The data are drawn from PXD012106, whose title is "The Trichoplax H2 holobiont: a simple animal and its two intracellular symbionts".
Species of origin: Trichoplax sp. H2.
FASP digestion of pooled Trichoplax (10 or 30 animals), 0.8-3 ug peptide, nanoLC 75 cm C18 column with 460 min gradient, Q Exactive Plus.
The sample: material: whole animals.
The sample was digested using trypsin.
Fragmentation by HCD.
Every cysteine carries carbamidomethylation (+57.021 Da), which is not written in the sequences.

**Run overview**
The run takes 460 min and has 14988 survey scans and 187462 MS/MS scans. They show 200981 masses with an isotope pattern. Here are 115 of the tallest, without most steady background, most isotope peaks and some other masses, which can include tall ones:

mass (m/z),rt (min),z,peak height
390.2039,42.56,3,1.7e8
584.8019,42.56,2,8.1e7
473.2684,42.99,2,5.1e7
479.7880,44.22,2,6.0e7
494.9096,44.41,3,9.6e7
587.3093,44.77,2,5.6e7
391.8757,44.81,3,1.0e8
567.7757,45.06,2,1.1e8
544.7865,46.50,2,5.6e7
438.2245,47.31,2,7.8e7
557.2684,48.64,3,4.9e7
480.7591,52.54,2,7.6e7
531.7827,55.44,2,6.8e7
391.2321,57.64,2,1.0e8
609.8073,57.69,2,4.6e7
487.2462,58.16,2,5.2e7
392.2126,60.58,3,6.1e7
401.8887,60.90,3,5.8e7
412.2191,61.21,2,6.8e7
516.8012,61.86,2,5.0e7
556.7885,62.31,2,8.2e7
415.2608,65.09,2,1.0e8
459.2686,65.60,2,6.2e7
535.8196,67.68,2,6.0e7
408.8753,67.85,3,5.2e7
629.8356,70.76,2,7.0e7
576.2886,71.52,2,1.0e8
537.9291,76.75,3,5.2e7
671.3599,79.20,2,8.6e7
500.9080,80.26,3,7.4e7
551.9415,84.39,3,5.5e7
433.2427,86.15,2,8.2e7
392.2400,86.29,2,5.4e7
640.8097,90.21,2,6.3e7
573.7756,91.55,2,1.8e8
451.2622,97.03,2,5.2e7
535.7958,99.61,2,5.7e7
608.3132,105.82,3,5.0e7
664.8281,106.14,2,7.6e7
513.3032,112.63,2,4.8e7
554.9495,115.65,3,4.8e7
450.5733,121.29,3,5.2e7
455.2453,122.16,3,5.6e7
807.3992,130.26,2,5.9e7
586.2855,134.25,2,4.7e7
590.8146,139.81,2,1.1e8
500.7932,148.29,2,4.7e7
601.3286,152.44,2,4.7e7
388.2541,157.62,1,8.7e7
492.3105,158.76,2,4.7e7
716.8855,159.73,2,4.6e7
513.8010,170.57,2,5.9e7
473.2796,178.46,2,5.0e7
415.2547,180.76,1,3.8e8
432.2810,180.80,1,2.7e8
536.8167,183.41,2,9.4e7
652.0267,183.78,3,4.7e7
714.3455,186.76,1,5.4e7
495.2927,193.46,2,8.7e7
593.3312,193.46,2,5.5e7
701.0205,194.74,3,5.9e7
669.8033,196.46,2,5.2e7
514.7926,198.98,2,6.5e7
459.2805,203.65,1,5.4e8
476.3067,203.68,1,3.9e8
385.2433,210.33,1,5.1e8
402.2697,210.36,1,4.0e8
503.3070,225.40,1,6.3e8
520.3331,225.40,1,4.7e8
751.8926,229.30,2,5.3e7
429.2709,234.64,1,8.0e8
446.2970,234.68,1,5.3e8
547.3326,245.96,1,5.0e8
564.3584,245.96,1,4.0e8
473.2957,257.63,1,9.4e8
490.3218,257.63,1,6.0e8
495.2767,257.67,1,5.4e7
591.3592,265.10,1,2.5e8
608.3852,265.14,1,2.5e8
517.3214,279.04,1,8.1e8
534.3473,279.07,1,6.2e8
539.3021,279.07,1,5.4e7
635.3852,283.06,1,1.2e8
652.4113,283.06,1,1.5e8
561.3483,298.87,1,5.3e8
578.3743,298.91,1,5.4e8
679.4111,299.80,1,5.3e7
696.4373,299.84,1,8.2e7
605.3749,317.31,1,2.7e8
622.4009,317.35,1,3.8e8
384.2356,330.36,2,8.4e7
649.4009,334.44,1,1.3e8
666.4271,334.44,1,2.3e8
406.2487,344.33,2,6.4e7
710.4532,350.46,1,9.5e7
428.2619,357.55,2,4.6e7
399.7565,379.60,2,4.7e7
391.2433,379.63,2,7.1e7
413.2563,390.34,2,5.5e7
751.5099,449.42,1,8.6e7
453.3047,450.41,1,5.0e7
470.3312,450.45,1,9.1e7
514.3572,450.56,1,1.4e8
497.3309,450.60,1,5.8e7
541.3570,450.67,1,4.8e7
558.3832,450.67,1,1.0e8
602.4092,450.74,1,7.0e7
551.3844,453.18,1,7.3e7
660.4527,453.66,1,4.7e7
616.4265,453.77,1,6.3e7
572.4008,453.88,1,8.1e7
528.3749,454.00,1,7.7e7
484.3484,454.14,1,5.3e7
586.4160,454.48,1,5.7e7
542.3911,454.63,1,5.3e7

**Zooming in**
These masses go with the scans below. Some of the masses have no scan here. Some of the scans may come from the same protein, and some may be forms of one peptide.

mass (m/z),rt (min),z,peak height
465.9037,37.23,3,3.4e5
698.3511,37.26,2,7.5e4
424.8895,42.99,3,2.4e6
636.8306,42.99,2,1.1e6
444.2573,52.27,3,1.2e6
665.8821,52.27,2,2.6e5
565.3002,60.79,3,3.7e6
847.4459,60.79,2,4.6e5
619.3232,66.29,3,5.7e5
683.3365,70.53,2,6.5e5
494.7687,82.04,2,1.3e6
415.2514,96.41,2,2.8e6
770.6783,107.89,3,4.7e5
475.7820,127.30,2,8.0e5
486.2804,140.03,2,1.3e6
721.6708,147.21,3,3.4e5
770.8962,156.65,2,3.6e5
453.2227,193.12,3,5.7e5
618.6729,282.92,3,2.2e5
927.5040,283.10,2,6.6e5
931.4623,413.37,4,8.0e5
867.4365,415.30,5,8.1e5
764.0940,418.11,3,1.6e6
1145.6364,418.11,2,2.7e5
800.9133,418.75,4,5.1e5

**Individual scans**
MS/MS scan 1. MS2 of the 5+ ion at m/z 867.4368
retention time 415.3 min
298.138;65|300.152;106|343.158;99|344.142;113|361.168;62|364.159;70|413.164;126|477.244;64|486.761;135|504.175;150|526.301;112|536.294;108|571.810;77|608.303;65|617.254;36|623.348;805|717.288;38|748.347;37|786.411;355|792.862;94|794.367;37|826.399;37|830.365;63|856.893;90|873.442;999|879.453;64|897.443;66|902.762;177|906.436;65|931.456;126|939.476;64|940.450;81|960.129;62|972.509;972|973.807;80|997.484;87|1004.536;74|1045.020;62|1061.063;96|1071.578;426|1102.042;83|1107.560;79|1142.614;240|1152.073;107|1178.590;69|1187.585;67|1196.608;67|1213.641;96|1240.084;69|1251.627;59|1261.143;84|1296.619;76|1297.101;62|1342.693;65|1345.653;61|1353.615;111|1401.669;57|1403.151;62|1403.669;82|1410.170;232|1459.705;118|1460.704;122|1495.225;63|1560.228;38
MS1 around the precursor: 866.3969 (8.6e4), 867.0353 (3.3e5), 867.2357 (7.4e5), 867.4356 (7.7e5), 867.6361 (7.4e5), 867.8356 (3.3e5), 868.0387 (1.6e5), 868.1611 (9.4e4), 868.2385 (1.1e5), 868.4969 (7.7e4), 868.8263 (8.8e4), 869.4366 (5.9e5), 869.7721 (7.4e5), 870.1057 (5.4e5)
Suggested sequence: IDDCINVSGHLTSTAQVESALIEHDLVAEAAVVSYPHEIK with an M+2 precursor
Confidence: 99%
Source protein: Acetyl-coenzyme A synthetase (TRIADDRAFT_27464, B3S2N4, Trichoplax adhaerens)
Assigned peaks: y7 (873.442), y8 (972.509), y5 (623.348), y9 (1071.578), y6 (786.411), y10 (1142.614), b26^2 (1410.170), b25^3 (902.762), b4 (504.175), y8^2 (486.761), b27^2 (1459.705), b3 (344.142), y4 (526.301), b25^2 (1353.615), y9^2 (536.294), internal VAE (300.152), internal AEAA (343.158), y11 (1213.641), b15^2 (792.862), b16^2 (856.893), b26^3 (940.450), y10^2 (571.810), internal PHE (364.159), b17^2 (906.436), y12 (1342.693), internal PHEI (477.244), y17^2 (939.476), b7 (830.365), b28^2 (1495.225), internal TSTA (361.168), y23-H2O^2 (1251.627), b26-NH3^2 (1401.669), b14-H2O^2 (748.347), b5 (617.254)

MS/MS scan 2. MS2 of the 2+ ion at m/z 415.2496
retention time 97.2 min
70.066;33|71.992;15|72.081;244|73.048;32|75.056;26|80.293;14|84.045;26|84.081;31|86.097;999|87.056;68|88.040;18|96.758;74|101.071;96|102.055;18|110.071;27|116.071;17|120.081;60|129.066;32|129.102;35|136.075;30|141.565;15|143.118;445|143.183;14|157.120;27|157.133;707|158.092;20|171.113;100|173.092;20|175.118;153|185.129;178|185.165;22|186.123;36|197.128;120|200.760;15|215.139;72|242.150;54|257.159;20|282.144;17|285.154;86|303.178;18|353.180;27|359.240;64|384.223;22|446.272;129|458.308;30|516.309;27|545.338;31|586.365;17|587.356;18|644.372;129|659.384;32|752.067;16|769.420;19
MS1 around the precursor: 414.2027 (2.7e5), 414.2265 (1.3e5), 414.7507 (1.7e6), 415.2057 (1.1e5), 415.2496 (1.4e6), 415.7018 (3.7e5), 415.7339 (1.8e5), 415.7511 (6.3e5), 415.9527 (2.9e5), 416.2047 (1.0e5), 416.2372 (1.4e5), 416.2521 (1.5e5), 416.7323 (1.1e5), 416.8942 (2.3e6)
Suggested sequence: GINVTGIR
Confidence: 35%
Not ruled out: something else 65%
Source protein: Calponin-homology (CH) domain-containing protein (TRIADDRAFT_58054, B3S2K1, Trichoplax adhaerens), if the peptide is right
Assigned peaks: imm. L/I (86.097), a2 (143.118), imm. V (72.081), y1 (175.118), y4 (446.272), b2 (171.113), b3 (285.154), imm. N (87.056), y6 (659.384), y5 (545.338), b4 (384.223), y1-NH3 (158.092), a3 (257.159)

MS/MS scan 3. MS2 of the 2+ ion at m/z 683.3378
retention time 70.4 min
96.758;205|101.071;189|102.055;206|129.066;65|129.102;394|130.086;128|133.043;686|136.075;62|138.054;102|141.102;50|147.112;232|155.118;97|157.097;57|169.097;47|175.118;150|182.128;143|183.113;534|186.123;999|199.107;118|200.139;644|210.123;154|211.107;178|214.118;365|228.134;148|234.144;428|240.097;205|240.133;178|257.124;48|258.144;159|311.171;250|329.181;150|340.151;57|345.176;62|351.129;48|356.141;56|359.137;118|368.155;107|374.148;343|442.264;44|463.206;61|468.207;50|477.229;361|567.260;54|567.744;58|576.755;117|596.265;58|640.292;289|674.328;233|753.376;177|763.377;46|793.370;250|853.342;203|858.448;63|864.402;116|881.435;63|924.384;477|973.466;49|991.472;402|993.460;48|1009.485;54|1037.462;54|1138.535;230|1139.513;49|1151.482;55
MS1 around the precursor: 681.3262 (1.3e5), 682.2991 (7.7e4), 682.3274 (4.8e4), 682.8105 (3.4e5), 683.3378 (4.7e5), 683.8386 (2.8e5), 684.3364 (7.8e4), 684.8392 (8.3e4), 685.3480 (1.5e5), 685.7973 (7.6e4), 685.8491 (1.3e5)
Suggested sequence: QVEQQLYNESK
Confidence: 99%
Source protein: Calponin-homology (CH) domain-containing protein (TRIADDRAFT_58054, B3S2K1, Trichoplax adhaerens)
Assigned peaks: a2 (200.139), y2 (234.144), y1-H2O (129.102), y4 (477.229), y5 (640.292), precursor-H2O^2 (674.328), y1 (147.112), y9 (1138.535), imm. E (102.055), a1 (101.071), b2-NH3 (211.107), y6 (753.376), b2-H2O (210.123), a3 (329.181), b2 (228.134), y1-NH3 (130.086), y7-NH3 (864.402), y7 (881.435), imm. Y (136.075), y3-H2O (345.176), b5-NH3 (596.265), b3-NH3 (340.151), y8 (1009.485), b4-NH3 (468.207)

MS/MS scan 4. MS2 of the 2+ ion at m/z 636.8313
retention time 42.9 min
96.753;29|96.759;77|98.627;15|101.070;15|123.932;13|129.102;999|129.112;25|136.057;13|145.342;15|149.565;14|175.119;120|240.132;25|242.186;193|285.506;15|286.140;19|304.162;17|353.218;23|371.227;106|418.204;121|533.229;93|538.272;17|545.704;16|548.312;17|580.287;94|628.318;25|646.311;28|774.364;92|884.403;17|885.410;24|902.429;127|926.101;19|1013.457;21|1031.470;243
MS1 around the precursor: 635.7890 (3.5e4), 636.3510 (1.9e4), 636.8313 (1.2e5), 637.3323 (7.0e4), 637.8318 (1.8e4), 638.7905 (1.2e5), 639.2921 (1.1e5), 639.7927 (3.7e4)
Suggested sequence: LKEQQLDNER
Confidence: 99%
Source protein: Calponin-homology (CH) domain-containing protein (TRIADDRAFT_58054, B3S2K1, Trichoplax adhaerens)
Assigned peaks: y8 (1031.470), b2 (242.186), y7 (902.429), y3 (418.204), y1 (175.119), b3 (371.227), y9^2 (580.287), y4 (533.229), y6 (774.364), y5 (646.311), imm. R (129.112), precursor-NH3^2 (628.318), y7-NH3 (885.410), b3-H2O (353.218), y8-H2O (1013.457), y2 (304.162), imm. Q (101.070)

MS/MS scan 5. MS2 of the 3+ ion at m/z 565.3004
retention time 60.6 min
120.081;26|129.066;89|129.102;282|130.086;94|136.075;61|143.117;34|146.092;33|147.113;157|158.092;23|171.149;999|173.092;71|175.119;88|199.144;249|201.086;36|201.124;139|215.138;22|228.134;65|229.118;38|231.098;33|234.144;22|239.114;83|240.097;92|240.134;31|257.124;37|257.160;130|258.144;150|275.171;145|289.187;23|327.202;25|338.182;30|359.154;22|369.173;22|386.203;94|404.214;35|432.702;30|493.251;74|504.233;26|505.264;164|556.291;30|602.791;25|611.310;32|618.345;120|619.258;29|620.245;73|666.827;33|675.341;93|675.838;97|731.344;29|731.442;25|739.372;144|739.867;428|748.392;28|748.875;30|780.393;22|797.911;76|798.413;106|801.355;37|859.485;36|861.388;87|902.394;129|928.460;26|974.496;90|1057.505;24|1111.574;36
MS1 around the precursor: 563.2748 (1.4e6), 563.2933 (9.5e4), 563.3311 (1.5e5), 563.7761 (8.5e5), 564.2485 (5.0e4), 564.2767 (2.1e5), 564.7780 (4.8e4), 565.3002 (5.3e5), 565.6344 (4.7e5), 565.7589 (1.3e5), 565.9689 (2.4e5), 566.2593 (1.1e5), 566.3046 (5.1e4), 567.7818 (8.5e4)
Suggested sequence: VVQQQHDQLLTEQK
Confidence: 99%
Source protein: Calponin-homology (CH) domain-containing protein (TRIADDRAFT_58054, B3S2K1, Trichoplax adhaerens)
Assigned peaks: a2 (171.149), y12-NH3^2 (739.867), y1-H2O (129.102), b2 (199.144), y4 (505.264), y1 (147.113), y2-NH3 (258.144), y2 (275.171), y12-H2O^2 (739.372), y2-H2O (257.160), y5 (618.345), y13^2 isotope (798.413), y11-NH3^2 (675.838), y3-H2O (386.203), y1-NH3 (130.086), y11-H2O^2 (675.341), y13^2 (797.911), internal VQ (228.134), internal QQ (257.124), y7 (859.485), y9 (1111.574), y3 (404.214), internal TE (231.098), y10-H2O^2 (611.310), y9^2 (556.291), b3 (327.202), internal TEQ (359.154), internal LT (215.138)

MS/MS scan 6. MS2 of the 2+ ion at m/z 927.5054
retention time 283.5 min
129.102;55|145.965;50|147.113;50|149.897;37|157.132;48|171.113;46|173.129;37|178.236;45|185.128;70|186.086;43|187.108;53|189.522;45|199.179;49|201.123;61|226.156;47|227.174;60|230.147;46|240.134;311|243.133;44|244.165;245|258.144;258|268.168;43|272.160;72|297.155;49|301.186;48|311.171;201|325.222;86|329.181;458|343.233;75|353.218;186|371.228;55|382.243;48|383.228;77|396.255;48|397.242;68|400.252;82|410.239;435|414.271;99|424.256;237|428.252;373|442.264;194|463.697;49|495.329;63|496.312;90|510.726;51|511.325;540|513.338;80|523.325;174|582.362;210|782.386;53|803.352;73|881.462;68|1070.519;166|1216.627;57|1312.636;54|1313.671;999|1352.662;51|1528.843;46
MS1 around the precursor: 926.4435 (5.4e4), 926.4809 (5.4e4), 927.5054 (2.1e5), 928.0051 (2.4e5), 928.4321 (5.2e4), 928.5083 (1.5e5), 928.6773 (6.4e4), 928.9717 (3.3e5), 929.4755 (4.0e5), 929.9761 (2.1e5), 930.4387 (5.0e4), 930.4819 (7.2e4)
Suggested sequence: IGSIAVPDYIQDAPGLPK
Confidence: 99%
Source protein: Acetyl-coenzyme A synthetase (TRIADDRAFT_27464, B3S2N4, Trichoplax adhaerens)
Assigned peaks: y12 (1313.671), y5 (511.325), internal GSIA (329.181), b3-H2O (240.134), b3 (258.144), y2 (244.165), b5-H2O (424.256), y6 (582.362), b5 (442.264), b4-H2O (353.218), b6-H2O (523.325), y4 (414.271), a4 (343.233), internal SIA (272.160), internal IA (185.128), y4-NH3 (397.242), internal SI (201.123), y11 (1216.627), y1-H2O (129.102), b4 (371.228), y1 (147.113), internal IA-CO (157.132), y2-H2O (226.156), b2 (171.113), a3 (230.147), internal AVP (268.168), internal SI-CO (173.129)

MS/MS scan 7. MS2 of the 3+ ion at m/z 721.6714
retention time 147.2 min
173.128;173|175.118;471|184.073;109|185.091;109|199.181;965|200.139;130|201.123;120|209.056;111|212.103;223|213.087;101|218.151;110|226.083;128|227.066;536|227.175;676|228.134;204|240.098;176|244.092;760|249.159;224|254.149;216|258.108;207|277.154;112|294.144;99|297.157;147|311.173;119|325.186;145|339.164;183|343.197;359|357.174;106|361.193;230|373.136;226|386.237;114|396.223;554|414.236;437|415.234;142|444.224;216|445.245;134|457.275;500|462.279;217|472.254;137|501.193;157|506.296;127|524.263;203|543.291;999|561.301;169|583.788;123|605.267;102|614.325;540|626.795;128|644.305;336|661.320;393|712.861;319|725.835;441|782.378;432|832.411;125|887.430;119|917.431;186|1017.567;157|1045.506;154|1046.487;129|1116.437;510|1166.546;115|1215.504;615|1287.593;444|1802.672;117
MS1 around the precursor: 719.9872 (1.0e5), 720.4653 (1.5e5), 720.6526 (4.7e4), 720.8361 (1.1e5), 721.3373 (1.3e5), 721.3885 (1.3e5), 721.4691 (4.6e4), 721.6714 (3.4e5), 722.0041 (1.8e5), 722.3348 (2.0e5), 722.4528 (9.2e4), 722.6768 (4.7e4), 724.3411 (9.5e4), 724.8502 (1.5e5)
Suggested sequence: DQEQVLYNQQQQHYWR
Confidence: 99%
Source protein: Calponin-homology (CH) domain-containing protein (TRIADDRAFT_58054, B3S2K1, Trichoplax adhaerens)
Assigned peaks: b2 (244.092), b2-NH3 (227.066), y1 (175.118), y9 (1287.593), y10^2 (725.835), y11^2 (782.378), y4 (661.320), y9^2 (644.305), y2 (361.193), b3 (373.136), y3 (524.263), y6 (917.431), internal EQV-H2O (339.164), b4 (501.193), y7 (1045.506), b2-H2O (226.083), y13-NH3^2 (887.430), internal EQV (357.174)

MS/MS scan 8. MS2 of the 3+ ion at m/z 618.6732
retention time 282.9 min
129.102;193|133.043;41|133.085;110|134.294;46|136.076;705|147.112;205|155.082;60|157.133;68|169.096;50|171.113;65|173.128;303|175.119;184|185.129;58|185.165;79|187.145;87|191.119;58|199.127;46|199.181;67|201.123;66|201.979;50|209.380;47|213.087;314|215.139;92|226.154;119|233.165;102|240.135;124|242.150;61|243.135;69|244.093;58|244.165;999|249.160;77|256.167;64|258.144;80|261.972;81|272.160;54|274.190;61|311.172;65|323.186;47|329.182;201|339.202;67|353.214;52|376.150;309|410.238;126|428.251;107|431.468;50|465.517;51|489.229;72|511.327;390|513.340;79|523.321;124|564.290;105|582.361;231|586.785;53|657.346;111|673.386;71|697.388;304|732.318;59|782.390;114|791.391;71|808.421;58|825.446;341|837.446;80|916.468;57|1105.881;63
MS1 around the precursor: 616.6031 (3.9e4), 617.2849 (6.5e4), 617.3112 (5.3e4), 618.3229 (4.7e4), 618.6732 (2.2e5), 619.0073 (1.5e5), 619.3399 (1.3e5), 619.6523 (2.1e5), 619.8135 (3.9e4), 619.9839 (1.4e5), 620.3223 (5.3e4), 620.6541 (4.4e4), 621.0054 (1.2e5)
The same neutral mass as scan 6, at another charge. Shared peaks include that scan's b2, b3, y1, y2, y5 and y6.
Suggested sequence: IGSIAVPDYIQDAPGLPK
Confidence: 98%
Source protein: Acetyl-coenzyme A synthetase (TRIADDRAFT_27464, B3S2N4, Trichoplax adhaerens)
Assigned peaks: y2 (244.165), imm. Y (136.076), y5 (511.327), y8 (825.446), internal PD (213.087), internal PDY (376.150), y7 (697.388), internal SI-CO (173.128), y6 (582.361), y1 (147.112), internal GSIA (329.182), y1-H2O (129.102), b3-H2O (240.135), b6-H2O (523.321), y2-H2O (226.154), y12^2 (657.346), b3 (258.144), internal IA-CO (157.133), internal APGL (339.202), internal SI (201.123), b2 (171.113), y5^2 (256.167), internal IQ (242.150), internal PG (155.082), internal PDYIQD (732.318), internal IA (185.129), internal QD (244.093), y8-NH3 (808.421), b9 (916.468), internal SIA (272.160), b4-H2O (353.214), internal AP (169.096), y4-NH3^2 (199.127)

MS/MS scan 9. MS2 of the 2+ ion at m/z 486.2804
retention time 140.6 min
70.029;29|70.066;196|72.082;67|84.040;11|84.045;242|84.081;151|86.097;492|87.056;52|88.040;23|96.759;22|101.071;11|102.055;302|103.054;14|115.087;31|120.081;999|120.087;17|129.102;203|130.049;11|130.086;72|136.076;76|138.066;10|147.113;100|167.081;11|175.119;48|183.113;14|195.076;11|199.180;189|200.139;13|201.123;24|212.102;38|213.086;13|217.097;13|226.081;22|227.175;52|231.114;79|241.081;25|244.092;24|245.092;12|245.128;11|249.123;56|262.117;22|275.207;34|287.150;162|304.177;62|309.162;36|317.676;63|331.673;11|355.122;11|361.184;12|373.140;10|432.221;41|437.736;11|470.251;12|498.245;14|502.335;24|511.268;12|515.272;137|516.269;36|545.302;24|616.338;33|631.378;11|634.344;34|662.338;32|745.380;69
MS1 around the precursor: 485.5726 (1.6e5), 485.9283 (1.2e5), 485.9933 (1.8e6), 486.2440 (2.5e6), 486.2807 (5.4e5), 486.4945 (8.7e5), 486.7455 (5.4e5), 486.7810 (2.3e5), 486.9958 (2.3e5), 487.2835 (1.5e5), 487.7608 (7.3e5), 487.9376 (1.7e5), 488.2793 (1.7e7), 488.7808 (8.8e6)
Suggested sequence: LLEALAGER
Confidence: 99%
Source protein: Calponin-homology (CH) domain-containing protein (TRIADDRAFT_58054, B3S2K1, Trichoplax adhaerens)
Assigned peaks: imm. L/I (86.097), imm. E (102.055), imm. E-H2O (84.045), a2 (199.180), y7 (745.380), b2 (227.175), y1 (175.119), y4 (432.221), y6 (616.338), y5 (545.302), y3 (361.184)

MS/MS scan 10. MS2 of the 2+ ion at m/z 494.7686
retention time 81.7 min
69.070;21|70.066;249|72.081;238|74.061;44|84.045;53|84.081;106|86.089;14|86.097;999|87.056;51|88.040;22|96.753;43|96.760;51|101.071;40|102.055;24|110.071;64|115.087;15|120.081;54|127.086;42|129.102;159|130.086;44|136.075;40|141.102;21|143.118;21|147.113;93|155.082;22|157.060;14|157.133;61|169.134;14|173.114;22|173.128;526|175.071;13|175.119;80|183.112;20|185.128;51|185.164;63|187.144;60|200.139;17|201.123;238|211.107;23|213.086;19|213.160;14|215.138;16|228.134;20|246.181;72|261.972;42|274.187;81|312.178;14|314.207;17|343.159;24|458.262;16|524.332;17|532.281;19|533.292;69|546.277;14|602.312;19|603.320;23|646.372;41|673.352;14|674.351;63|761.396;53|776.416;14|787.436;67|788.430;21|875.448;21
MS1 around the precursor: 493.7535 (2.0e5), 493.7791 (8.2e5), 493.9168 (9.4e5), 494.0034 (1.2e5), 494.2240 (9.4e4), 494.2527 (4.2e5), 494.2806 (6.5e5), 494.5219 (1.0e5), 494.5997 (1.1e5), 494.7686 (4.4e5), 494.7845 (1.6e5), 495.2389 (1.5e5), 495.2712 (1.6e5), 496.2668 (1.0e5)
Suggested sequence: INDLAESVK
Confidence: 99%
Source protein: Calponin-homology (CH) domain-containing protein (TRIADDRAFT_58054, B3S2K1, Trichoplax adhaerens)
Assigned peaks: imm. L/I (86.097), imm. V (72.081), y1-H2O (129.102), imm. K-NH3 (84.081), y1 (147.113), y2 (246.181), y5 (533.292), imm. E-H2O (84.045), y7 (761.396), imm. N (87.056), y1-NH3 (130.086), y6 (646.372), b3 (343.159), imm. E (102.055), b2-NH3 (211.107), imm. D (88.040), y8 (875.448), b2 (228.134), a2 (200.139)

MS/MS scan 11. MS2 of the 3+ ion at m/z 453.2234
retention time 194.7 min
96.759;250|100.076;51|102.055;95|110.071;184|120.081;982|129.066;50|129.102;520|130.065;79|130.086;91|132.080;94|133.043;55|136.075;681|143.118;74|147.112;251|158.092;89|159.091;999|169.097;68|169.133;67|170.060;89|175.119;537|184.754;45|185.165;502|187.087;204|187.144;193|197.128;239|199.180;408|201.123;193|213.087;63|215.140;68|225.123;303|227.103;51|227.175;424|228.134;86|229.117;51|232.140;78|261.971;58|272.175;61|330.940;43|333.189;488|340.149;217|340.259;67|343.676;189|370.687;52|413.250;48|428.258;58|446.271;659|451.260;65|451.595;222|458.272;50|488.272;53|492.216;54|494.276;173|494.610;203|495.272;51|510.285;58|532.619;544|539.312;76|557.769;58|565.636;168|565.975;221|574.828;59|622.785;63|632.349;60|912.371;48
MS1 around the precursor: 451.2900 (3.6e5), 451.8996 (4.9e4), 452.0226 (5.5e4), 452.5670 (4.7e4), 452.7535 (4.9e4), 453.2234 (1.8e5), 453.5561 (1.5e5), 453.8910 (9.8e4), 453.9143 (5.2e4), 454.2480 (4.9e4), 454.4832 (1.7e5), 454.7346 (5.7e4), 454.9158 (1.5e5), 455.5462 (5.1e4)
Suggested sequence: DKDGYFWITGR
Confidence: 99%
Source protein: Acetyl-coenzyme A synthetase (TRIADDRAFT_27464, B3S2N4, Trichoplax adhaerens)
Assigned peaks: imm. W (159.091), imm. F (120.081), imm. Y (136.075), y4 (446.271), y1 (175.119), y3 (333.189), y1-NH3 (158.092), y2 (232.140), y5 (632.349), y9^2 (557.769), y4-H2O (428.258), b2-NH3 (227.103)

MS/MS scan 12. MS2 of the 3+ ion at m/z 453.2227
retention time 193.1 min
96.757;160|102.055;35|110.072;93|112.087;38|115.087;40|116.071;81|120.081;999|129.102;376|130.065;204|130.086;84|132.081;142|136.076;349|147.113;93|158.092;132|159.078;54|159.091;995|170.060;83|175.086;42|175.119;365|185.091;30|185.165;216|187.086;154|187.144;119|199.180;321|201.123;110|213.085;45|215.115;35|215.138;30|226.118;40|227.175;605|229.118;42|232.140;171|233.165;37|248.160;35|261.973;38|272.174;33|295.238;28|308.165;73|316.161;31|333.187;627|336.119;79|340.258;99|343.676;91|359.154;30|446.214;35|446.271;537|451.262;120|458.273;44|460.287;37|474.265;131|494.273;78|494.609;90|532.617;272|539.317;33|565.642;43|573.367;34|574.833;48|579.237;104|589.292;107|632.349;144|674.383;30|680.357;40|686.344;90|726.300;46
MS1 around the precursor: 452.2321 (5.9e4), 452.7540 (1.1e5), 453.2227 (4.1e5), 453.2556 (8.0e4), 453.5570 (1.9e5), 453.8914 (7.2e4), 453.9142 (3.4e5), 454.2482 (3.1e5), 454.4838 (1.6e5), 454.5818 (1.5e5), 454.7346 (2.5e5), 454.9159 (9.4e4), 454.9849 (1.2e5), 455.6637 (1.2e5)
Same precursor as scan 11, but 2 min earlier. The peaks in common include scan 11's y1, y2, y3, y4 and y5.
Suggested sequence: DKDGYFWITGR
Confidence: 98%
Source protein: Acetyl-coenzyme A synthetase (TRIADDRAFT_27464, B3S2N4, Trichoplax adhaerens)
Assigned peaks: imm. F (120.081), imm. W (159.091), y3 (333.187), y4 (446.271), y1 (175.119), imm. Y (136.076), y2 (232.140), y5 (632.349), y1-NH3 (158.092), internal IT-CO (187.144), b5 (579.237), internal DGY (336.119), y5-NH3^2 (308.165), b6 (726.300), b2-H2O (226.118), imm. R-NH3 (112.087), y2-NH3 (215.115), y3-NH3 (316.161), internal IT (215.138), b3 (359.154)
Probable second peptide in the scan: KVEFGLPDLEGR [z=3] - y4 (474.265), y5 (589.292), b6 (674.383), y6 (686.344)

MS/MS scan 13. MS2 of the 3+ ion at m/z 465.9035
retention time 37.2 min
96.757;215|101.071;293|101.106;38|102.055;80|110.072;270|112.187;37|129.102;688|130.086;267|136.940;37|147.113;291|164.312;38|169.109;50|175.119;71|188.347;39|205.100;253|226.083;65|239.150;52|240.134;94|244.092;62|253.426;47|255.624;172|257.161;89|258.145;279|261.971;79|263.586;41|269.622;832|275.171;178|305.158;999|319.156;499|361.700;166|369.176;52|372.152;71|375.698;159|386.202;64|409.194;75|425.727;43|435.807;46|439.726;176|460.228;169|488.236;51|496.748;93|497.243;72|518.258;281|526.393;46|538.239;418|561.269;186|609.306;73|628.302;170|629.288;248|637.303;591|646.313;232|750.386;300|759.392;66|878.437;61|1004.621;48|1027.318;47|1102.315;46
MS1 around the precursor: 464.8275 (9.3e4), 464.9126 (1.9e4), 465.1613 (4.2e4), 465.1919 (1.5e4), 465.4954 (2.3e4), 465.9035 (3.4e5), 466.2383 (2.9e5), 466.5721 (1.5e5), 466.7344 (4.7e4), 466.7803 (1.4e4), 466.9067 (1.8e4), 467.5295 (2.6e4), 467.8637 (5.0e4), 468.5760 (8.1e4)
Suggested sequence: HRDEVLQNEQK
Confidence: 99%
Source protein: Calponin-homology (CH) domain-containing protein (TRIADDRAFT_58054, B3S2K1, Trichoplax adhaerens)
Assigned peaks: b4^2 (269.622), y1-H2O (129.102), b5 (637.303), b5^2 (319.156), b4 (538.239), b6 (750.386), imm. Q (101.071), y1 (147.113), y4 (518.258), y2-NH3 (258.145), imm. H (110.072), y1-NH3 (130.086), b3^2 (205.100), y5-NH3 (629.288), y5 (646.313), b9^2 (561.269), y2 (275.171), b7^2 (439.726), y5-H2O (628.302), precursor-NH3^3 (460.228), b6^2 (375.698), b8^2 (496.748), y2-H2O (257.161), imm. E (102.055), b3 (409.194), a5 (609.306), internal QNE (372.152), y6 (759.392), internal NE-H2O (226.083), y3-H2O (386.202), internal NE (244.092), b7 (878.437), b8-NH3^2 (488.236), imm. K (101.106)

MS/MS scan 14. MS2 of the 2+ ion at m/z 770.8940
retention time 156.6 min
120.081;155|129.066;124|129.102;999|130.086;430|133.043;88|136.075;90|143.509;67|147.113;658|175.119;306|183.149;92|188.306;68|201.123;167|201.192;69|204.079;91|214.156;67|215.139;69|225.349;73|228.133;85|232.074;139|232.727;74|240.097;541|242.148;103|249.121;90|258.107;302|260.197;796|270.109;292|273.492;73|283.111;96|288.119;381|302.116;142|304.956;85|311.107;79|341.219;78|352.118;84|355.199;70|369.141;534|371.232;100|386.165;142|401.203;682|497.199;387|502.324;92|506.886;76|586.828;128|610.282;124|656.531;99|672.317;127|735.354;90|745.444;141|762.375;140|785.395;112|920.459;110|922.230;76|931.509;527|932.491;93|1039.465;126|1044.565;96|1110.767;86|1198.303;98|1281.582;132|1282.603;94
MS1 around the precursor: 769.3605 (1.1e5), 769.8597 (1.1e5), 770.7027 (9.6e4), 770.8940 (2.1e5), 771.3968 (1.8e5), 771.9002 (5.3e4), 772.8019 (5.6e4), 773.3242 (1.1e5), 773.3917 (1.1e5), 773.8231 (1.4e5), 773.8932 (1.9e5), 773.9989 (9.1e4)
Suggested sequence: [Gln->pyro-Glu]-QQEQLGEKDLELK
Confidence: 99%
Source protein: Calponin-homology (CH) domain-containing protein (TRIADDRAFT_58054, B3S2K1, Trichoplax adhaerens)
Assigned peaks: y1-H2O (129.102), y2 (260.197), y1 (147.113), b2 (240.097), b3 (369.141), y8 (931.509), y1-NH3 (130.086), b4 (497.199), internal QE (258.107), internal QEQ (386.165), y6 (745.444), precursor-NH3^2 (762.375), y10^2 (586.828), b9 (1039.465), b5 (610.282), internal QL (242.148), y3-H2O (371.232), y4 (502.324), b3-NH3 (352.118), internal QL-CO (214.156)

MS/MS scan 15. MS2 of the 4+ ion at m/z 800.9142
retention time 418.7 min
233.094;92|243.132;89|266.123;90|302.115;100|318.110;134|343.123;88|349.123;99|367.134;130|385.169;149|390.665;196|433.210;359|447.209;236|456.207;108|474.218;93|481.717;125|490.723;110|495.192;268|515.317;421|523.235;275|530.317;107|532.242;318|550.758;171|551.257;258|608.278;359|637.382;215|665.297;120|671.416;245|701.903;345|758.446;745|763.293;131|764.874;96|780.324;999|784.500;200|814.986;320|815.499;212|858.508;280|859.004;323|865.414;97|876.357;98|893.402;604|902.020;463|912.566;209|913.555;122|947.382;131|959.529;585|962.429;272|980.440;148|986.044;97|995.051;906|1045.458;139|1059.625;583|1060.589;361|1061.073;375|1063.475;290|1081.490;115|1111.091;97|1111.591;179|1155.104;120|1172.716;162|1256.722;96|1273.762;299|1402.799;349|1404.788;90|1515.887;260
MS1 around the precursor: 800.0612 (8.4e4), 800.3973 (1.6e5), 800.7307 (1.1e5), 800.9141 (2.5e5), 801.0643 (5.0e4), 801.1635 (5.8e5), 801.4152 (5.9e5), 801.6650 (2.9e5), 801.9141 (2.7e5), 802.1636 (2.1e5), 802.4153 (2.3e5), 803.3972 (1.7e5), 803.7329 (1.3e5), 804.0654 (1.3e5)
Suggested sequence: NDHQLGDISTMADSSIIETLFQLRPASLK
Confidence: 99%
Source protein: Acetyl-coenzyme A synthetase (TRIADDRAFT_27464, B3S2N4, Trichoplax adhaerens)
Assigned peaks: b7 (780.324), y18^2 (995.051), y13^2 (758.446), b8 (893.402), y17^2 (959.529), y9 (1059.625), y16^2 (902.020), y5 (515.317), internal ISTM (433.210), b5 (608.278), y12 (1402.799), y12^2 (701.903), y15^2 isotope (859.004), y14^2 (814.986), b10-H2O^2 (532.242), y11 (1273.762), b10-H2O (1063.475), y15^2 (858.508), b9-H2O (962.429), b4 (495.192), y13 (1515.887), y6 (671.416), b8^2 (447.209), y11^2 (637.382), y8 (912.566), y7 (784.500), b7^2 (390.665), y20^2 isotope (1111.591), y10 (1172.716), b9 (980.440), internal MAD (318.110), b7-NH3 (763.293), b3 (367.134), b9-H2O^2 (481.717), b6 (665.297), b10 (1081.490), b9^2 (490.723), y9^2 (530.317), b3-H2O (349.123), a8 (865.414), y20^2 (1111.091), y18-H2O^2 (986.044), y11-NH3 (1256.722), internal TM (233.094), internal HQ (266.123), internal IE (243.132)

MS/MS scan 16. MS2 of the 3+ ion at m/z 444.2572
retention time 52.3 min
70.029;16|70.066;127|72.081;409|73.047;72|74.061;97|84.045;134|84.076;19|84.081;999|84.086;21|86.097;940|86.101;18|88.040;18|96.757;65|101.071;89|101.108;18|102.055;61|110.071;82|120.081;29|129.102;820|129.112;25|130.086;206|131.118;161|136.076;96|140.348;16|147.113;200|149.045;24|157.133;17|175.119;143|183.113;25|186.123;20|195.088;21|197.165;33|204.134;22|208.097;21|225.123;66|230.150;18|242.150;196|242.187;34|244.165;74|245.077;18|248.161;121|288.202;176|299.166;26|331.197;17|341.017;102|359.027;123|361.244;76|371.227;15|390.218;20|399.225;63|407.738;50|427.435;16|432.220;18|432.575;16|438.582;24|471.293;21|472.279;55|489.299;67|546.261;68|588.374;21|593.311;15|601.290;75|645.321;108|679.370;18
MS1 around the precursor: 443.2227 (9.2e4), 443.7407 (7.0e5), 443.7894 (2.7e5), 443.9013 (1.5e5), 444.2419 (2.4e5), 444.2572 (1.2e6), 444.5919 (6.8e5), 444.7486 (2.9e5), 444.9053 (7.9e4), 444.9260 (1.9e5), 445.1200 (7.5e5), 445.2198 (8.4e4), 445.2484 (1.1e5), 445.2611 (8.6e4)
Suggested sequence: KLKEDEVQLTK
Confidence: 99%
Source protein: Calponin-homology (CH) domain-containing protein (TRIADDRAFT_58054, B3S2K1, Trichoplax adhaerens)
Assigned peaks: imm. K-NH3 (84.081), imm. L/I (86.097), y1-H2O (129.102), imm. V (72.081), y1-NH3 (130.086), y1 (147.113), imm. E-H2O (84.045), y2 (248.161), y1^2 (74.061), imm. Q (101.071), y3 (361.244), y4 (489.299), imm. E (102.055), y4-NH3 (472.279), b2 (242.187), b5-NH3^2 (299.166), precursor-NH3^3 (438.582), y4-H2O (471.293), y5 (588.374), imm. D (88.040), a1 (101.108), y2-H2O (230.150), internal LKE (371.227)

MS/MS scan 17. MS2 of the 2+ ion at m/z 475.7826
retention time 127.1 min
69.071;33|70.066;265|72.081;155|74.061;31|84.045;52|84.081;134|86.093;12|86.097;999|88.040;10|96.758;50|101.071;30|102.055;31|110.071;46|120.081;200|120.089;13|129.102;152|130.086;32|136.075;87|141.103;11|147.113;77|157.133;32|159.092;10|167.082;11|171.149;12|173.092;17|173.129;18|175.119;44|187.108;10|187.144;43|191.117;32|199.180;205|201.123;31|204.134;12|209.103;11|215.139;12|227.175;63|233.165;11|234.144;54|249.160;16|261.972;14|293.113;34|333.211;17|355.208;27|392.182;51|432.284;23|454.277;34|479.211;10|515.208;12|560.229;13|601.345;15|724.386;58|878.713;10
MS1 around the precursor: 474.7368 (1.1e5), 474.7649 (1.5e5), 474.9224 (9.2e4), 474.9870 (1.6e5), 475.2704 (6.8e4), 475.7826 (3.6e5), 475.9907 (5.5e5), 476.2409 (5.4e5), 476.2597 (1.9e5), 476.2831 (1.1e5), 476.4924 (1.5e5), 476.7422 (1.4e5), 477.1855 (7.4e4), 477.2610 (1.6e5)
Suggested sequence: ILYEVVSK
Confidence: 99%
Source protein: Calponin-homology (CH) domain-containing protein (TRIADDRAFT_58054, B3S2K1, Trichoplax adhaerens)
Assigned peaks: imm. L/I (86.097), a2 (199.180), imm. V (72.081), y1-H2O (129.102), imm. K-NH3 (84.081), imm. Y (136.075), y1 (147.113), b2 (227.175), y6 (724.386), y2 (234.144), imm. E-H2O (84.045), internal YEV (392.182), internal YE (293.113), y1-NH3 (130.086), imm. E (102.055), y4 (432.284), y3 (333.211), internal VS (187.108)

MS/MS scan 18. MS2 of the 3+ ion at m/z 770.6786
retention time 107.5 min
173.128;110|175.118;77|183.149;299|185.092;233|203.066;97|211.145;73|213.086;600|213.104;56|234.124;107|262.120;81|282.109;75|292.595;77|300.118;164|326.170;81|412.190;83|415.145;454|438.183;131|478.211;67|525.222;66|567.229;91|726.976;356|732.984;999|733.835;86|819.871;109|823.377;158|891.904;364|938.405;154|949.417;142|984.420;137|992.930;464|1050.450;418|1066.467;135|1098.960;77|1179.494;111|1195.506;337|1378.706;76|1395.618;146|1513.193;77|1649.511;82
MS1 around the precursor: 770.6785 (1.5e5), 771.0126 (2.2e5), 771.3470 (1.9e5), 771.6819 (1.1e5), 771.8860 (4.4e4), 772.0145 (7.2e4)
Suggested sequence: LPDSDGSTAASIEQDKQECMK
Confidence: 99%
Source protein: Calponin-homology (CH) domain-containing protein (TRIADDRAFT_58054, B3S2K1, Trichoplax adhaerens)
Assigned peaks: y20^3 (732.984), internal PD (213.086), y18^2 (992.930), internal PDSD (415.145), y19^2 (1050.450), y16^2 (891.904), y9 (1195.506), a2 (183.149), internal PD-CO (185.092), internal PDS (300.118), y6 (823.377), y7 (938.405), y11 (1395.618), y17^2 (949.417), b11-H2O (984.420), y8 (1066.467), y3 (438.183), y14^2 (819.871), internal DS (203.066), y4 (567.229), y12^2 (733.835), y6^2 (412.190), b3 (326.170), y20^2 (1098.960), internal PDS-H2O (282.109), b2 (211.145), y8-NH3^2 (525.222)

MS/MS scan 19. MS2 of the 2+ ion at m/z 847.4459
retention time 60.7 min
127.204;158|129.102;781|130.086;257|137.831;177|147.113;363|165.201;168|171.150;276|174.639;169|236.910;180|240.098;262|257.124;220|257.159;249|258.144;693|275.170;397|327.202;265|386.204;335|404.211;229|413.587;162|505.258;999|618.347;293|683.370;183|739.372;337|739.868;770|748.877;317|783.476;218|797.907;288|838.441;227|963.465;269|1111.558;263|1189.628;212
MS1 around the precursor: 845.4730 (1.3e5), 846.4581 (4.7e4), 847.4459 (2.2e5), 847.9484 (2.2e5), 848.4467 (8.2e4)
Same neutral mass as scan 5, in a different charge state and at about the same time. Shared peaks include scan 5's b3, y1, y2, y3, y4, y5, y9 and y13^2.
Suggested sequence: VVQQQHDQLLTEQK
Confidence: 99%
Source protein: Calponin-homology (CH) domain-containing protein (TRIADDRAFT_58054, B3S2K1, Trichoplax adhaerens)
Assigned peaks: y4 (505.258), y1-H2O (129.102), y12-NH3^2 (739.868), y2-NH3 (258.144), y2 (275.170), y1 (147.113), y12-H2O^2 (739.372), y3-H2O (386.204), y5 (618.347), y13^2 (797.907), a2 (171.150), b8 (963.465), b3 (327.202), y9 (1111.558), y1-NH3 (130.086), y2-H2O (257.159), y3 (404.211), precursor-H2O^2 (838.441), internal QQ (257.124), b10 (1189.628)

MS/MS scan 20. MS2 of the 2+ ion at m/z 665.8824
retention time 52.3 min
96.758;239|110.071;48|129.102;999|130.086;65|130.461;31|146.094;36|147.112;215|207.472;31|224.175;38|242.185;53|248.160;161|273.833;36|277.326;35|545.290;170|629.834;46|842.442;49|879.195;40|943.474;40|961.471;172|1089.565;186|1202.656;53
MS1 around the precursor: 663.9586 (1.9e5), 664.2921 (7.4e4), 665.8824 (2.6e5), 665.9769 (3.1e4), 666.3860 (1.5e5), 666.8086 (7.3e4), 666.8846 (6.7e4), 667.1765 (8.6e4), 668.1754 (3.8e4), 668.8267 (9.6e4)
Same neutral mass as scan 16, in a different charge state and at about the same time. Shared peaks include that scan's b2, y1 and y2.
Suggested sequence: KLKEDEVQLTK
Confidence: 99%
Source protein: Calponin-homology (CH) domain-containing protein (TRIADDRAFT_58054, B3S2K1, Trichoplax adhaerens)
Assigned peaks: y1-H2O (129.102), y1 (147.112), y9 (1089.565), y8 (961.471), y9^2 (545.290), y2 (248.160), y1-NH3 (130.086), b2 (242.185), y10 (1202.656), y8-H2O (943.474), b2-H2O (224.175)

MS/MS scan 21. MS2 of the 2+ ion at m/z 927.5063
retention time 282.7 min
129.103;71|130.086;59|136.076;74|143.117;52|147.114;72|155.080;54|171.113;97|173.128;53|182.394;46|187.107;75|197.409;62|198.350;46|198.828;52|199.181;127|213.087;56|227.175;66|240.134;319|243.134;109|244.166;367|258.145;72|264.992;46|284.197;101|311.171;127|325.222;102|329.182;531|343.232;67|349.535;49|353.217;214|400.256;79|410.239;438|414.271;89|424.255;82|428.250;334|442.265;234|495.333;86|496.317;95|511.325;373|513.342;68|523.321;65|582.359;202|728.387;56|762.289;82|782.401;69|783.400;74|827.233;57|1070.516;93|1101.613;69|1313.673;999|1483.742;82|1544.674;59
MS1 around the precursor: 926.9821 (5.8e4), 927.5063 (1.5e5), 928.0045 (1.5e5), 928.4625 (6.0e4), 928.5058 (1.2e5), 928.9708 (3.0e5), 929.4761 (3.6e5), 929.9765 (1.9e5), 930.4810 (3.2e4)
Same neutral mass as scan 8, in a different charge state and at about the same time. Shared peaks include scan 8's b2, b3, y1, y2, y5 and y6.
Suggested sequence: IGSIAVPDYIQDAPGLPK
Confidence: 98%
Source protein: Acetyl-coenzyme A synthetase (TRIADDRAFT_27464, B3S2N4, Trichoplax adhaerens)
Assigned peaks: y12 (1313.673), internal GSIA (329.182), y5 (511.325), y2 (244.166), b3-H2O (240.134), b5 (442.265), b4-H2O (353.217), y6 (582.359), internal IAV (284.197), b2 (171.113), y4 (414.271), b5-H2O (424.255), imm. Y (136.076), y1 (147.114), b3 (258.145), y1-H2O (129.103), b6-H2O (523.321), y1-NH3 (130.086), internal PD (213.087), internal PG (155.080), a2 (143.117)

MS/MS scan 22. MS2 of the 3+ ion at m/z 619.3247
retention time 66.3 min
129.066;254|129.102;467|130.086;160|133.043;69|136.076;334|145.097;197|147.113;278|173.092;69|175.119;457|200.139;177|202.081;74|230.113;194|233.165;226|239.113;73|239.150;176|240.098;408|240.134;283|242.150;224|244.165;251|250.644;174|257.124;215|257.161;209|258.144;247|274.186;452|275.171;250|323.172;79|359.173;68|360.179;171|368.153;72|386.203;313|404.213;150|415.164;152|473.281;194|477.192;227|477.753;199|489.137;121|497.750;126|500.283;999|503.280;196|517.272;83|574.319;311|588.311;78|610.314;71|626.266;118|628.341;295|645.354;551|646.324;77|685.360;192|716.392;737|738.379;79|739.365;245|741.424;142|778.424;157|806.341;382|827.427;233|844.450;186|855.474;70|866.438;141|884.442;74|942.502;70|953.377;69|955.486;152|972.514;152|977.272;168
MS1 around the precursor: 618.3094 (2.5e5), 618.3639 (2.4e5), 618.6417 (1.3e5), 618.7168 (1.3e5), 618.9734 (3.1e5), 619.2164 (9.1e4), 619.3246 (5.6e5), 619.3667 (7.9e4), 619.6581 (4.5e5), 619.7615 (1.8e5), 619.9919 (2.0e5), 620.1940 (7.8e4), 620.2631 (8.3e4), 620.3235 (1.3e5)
Suggested sequence: QKEEQLQQQAAAVEQK
Confidence: 99%
Source protein: Calponin-homology (CH) domain-containing protein (TRIADDRAFT_58054, B3S2K1, Trichoplax adhaerens)
Assigned peaks: y7 (716.392), y6 (645.354), y1-H2O (129.102), b3 (386.203), y5 (574.319), b2-NH3 (240.134), y1 (147.113), y2 (275.171), y2-NH3 (258.144), b6-NH3 (739.365), y8-NH3 (827.427), internal QL (242.150), internal QQ (257.124), b2 (257.161), y9-H2O^2 (477.753), y4 (503.280), y8 (844.450), b2-H2O (239.150), y1-NH3 (130.086), y9 (972.514), y9-NH3 (955.486), y3 (404.213), b7-H2O (866.438), b8-H2O^2 (497.750), b6-H2O (738.379), b7 (884.442)

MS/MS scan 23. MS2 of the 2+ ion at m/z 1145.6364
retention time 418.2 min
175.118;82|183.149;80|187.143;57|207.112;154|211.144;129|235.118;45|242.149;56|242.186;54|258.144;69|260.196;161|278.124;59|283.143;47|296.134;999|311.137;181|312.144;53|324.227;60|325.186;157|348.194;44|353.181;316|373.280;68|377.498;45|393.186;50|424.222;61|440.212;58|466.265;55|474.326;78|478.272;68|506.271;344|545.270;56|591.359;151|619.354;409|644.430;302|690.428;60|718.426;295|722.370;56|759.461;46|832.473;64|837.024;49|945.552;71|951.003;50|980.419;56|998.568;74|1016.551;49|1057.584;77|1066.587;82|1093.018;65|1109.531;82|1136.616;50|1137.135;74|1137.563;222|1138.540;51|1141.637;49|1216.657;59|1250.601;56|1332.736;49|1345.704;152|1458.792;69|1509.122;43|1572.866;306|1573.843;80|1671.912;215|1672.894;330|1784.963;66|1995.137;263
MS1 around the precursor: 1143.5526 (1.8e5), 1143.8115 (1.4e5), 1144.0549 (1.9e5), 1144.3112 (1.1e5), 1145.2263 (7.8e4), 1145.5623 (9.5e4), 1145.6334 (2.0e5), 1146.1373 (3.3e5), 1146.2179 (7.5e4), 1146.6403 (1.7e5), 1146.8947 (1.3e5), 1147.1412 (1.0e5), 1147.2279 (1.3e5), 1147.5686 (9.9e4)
Suggested sequence: TGHPLIVNLEEQLSDGLTLIK
Confidence: 99%
Source protein: Calponin-homology (CH) domain-containing protein (TRIADDRAFT_58054, B3S2K1, Trichoplax adhaerens)
Assigned peaks: b3 (296.134), b6 (619.354), b5 (506.271), y14 (1572.866), y6 (644.430), b7 (718.426), y18 (1995.137), y15 (1671.912), y2 (260.196), y12 (1345.704), a6 (591.359), internal PL (211.144), y19^2 (1066.587), internal PL-CO (183.149), y4 (474.326), b10-NH3 (1057.584), precursor-NH3^2 (1137.135), b9 (945.552), y13 (1458.792), a5 (478.272), y3 (373.280), b8 (832.473), a7 (690.428), internal PLI (324.227), b3-H2O (278.124), y11 (1216.657), internal QL (242.149), y2-H2O (242.186), precursor-H2O^2 (1136.616), b4 (393.186), b18-NH3^2 (951.003), y7 (759.461), internal HP (235.118)

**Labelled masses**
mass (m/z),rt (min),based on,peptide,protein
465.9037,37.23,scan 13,HRDEVLQNEQK,Calponin-homology (CH) domain-containing protein (B3S2K1)
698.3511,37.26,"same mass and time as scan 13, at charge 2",HRDEVLQNEQK,Calponin-homology (CH) domain-containing protein (B3S2K1)
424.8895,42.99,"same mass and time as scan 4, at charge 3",LKEQQLDNER,Calponin-homology (CH) domain-containing protein (B3S2K1)
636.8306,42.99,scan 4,LKEQQLDNER,Calponin-homology (CH) domain-containing protein (B3S2K1)
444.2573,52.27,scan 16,KLKEDEVQLTK,Calponin-homology (CH) domain-containing protein (B3S2K1)
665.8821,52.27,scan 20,KLKEDEVQLTK,Calponin-homology (CH) domain-containing protein (B3S2K1)
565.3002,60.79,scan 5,VVQQQHDQLLTEQK,Calponin-homology (CH) domain-containing protein (B3S2K1)
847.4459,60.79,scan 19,VVQQQHDQLLTEQK,Calponin-homology (CH) domain-containing protein (B3S2K1)
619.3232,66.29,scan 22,QKEEQLQQQAAAVEQK,Calponin-homology (CH) domain-containing protein (B3S2K1)
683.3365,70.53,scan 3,QVEQQLYNESK,Calponin-homology (CH) domain-containing protein (B3S2K1)
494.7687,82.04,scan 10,INDLAESVK,Calponin-homology (CH) domain-containing protein (B3S2K1)
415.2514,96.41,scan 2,GINVTGIR (only a guess),"Calponin-homology (CH) domain-containing protein (B3S2K1), if the peptide is right"
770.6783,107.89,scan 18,LPDSDGSTAASIEQDKQECMK,Calponin-homology (CH) domain-containing protein (B3S2K1)
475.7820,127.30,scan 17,ILYEVVSK,Calponin-homology (CH) domain-containing protein (B3S2K1)
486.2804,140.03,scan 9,LLEALAGER,Calponin-homology (CH) domain-containing protein (B3S2K1)
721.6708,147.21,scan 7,DQEQVLYNQQQQHYWR,Calponin-homology (CH) domain-containing protein (B3S2K1)
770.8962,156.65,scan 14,[Gln->pyro-Glu]-QQEQLGEKDLELK,Calponin-homology (CH) domain-containing protein (B3S2K1)
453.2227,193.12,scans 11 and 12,DKDGYFWITGR,Acetyl-coenzyme A synthetase (B3S2N4)
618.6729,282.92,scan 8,IGSIAVPDYIQDAPGLPK,Acetyl-coenzyme A synthetase (B3S2N4)
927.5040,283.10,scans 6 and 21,IGSIAVPDYIQDAPGLPK,Acetyl-coenzyme A synthetase (B3S2N4)
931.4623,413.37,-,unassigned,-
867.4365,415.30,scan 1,IDDCINVSGHLTSTAQVESALIEHDLVAEAAVVSYPHEIK with an M+2 precursor,Acetyl-coenzyme A synthetase (B3S2N4)
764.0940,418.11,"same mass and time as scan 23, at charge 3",TGHPLIVNLEEQLSDGLTLIK,Calponin-homology (CH) domain-containing protein (B3S2K1)
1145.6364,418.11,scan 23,TGHPLIVNLEEQLSDGLTLIK,Calponin-homology (CH) domain-containing protein (B3S2K1)
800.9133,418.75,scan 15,NDHQLGDISTMADSSIIETLFQLRPASLK,Acetyl-coenzyme A synthetase (B3S2N4)

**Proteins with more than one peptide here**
- Scans 1, 6, 8, 11, 12, 15 and 21: 4 peptides of Acetyl-coenzyme A synthetase (TRIADDRAFT_27464, B3S2N4, Trichoplax adhaerens). These scans cover residues 536-586, 618-635 and 652-680 of its 680 residues.
- Scans 3, 4, 5, 7, 9, 10, 13, 14, 16, 17, 18, 19, 20, 22 and 23: 13 peptides of Calponin-homology (CH) domain-containing protein (TRIADDRAFT_58054, B3S2K1, Trichoplax adhaerens). These scans cover residues 50-70, 79-108, 258-265, 356-386, 418-428, 538-550, 553-584, 680-693 and 711-720 of its 1149 residues. Scan 2 may belong here too.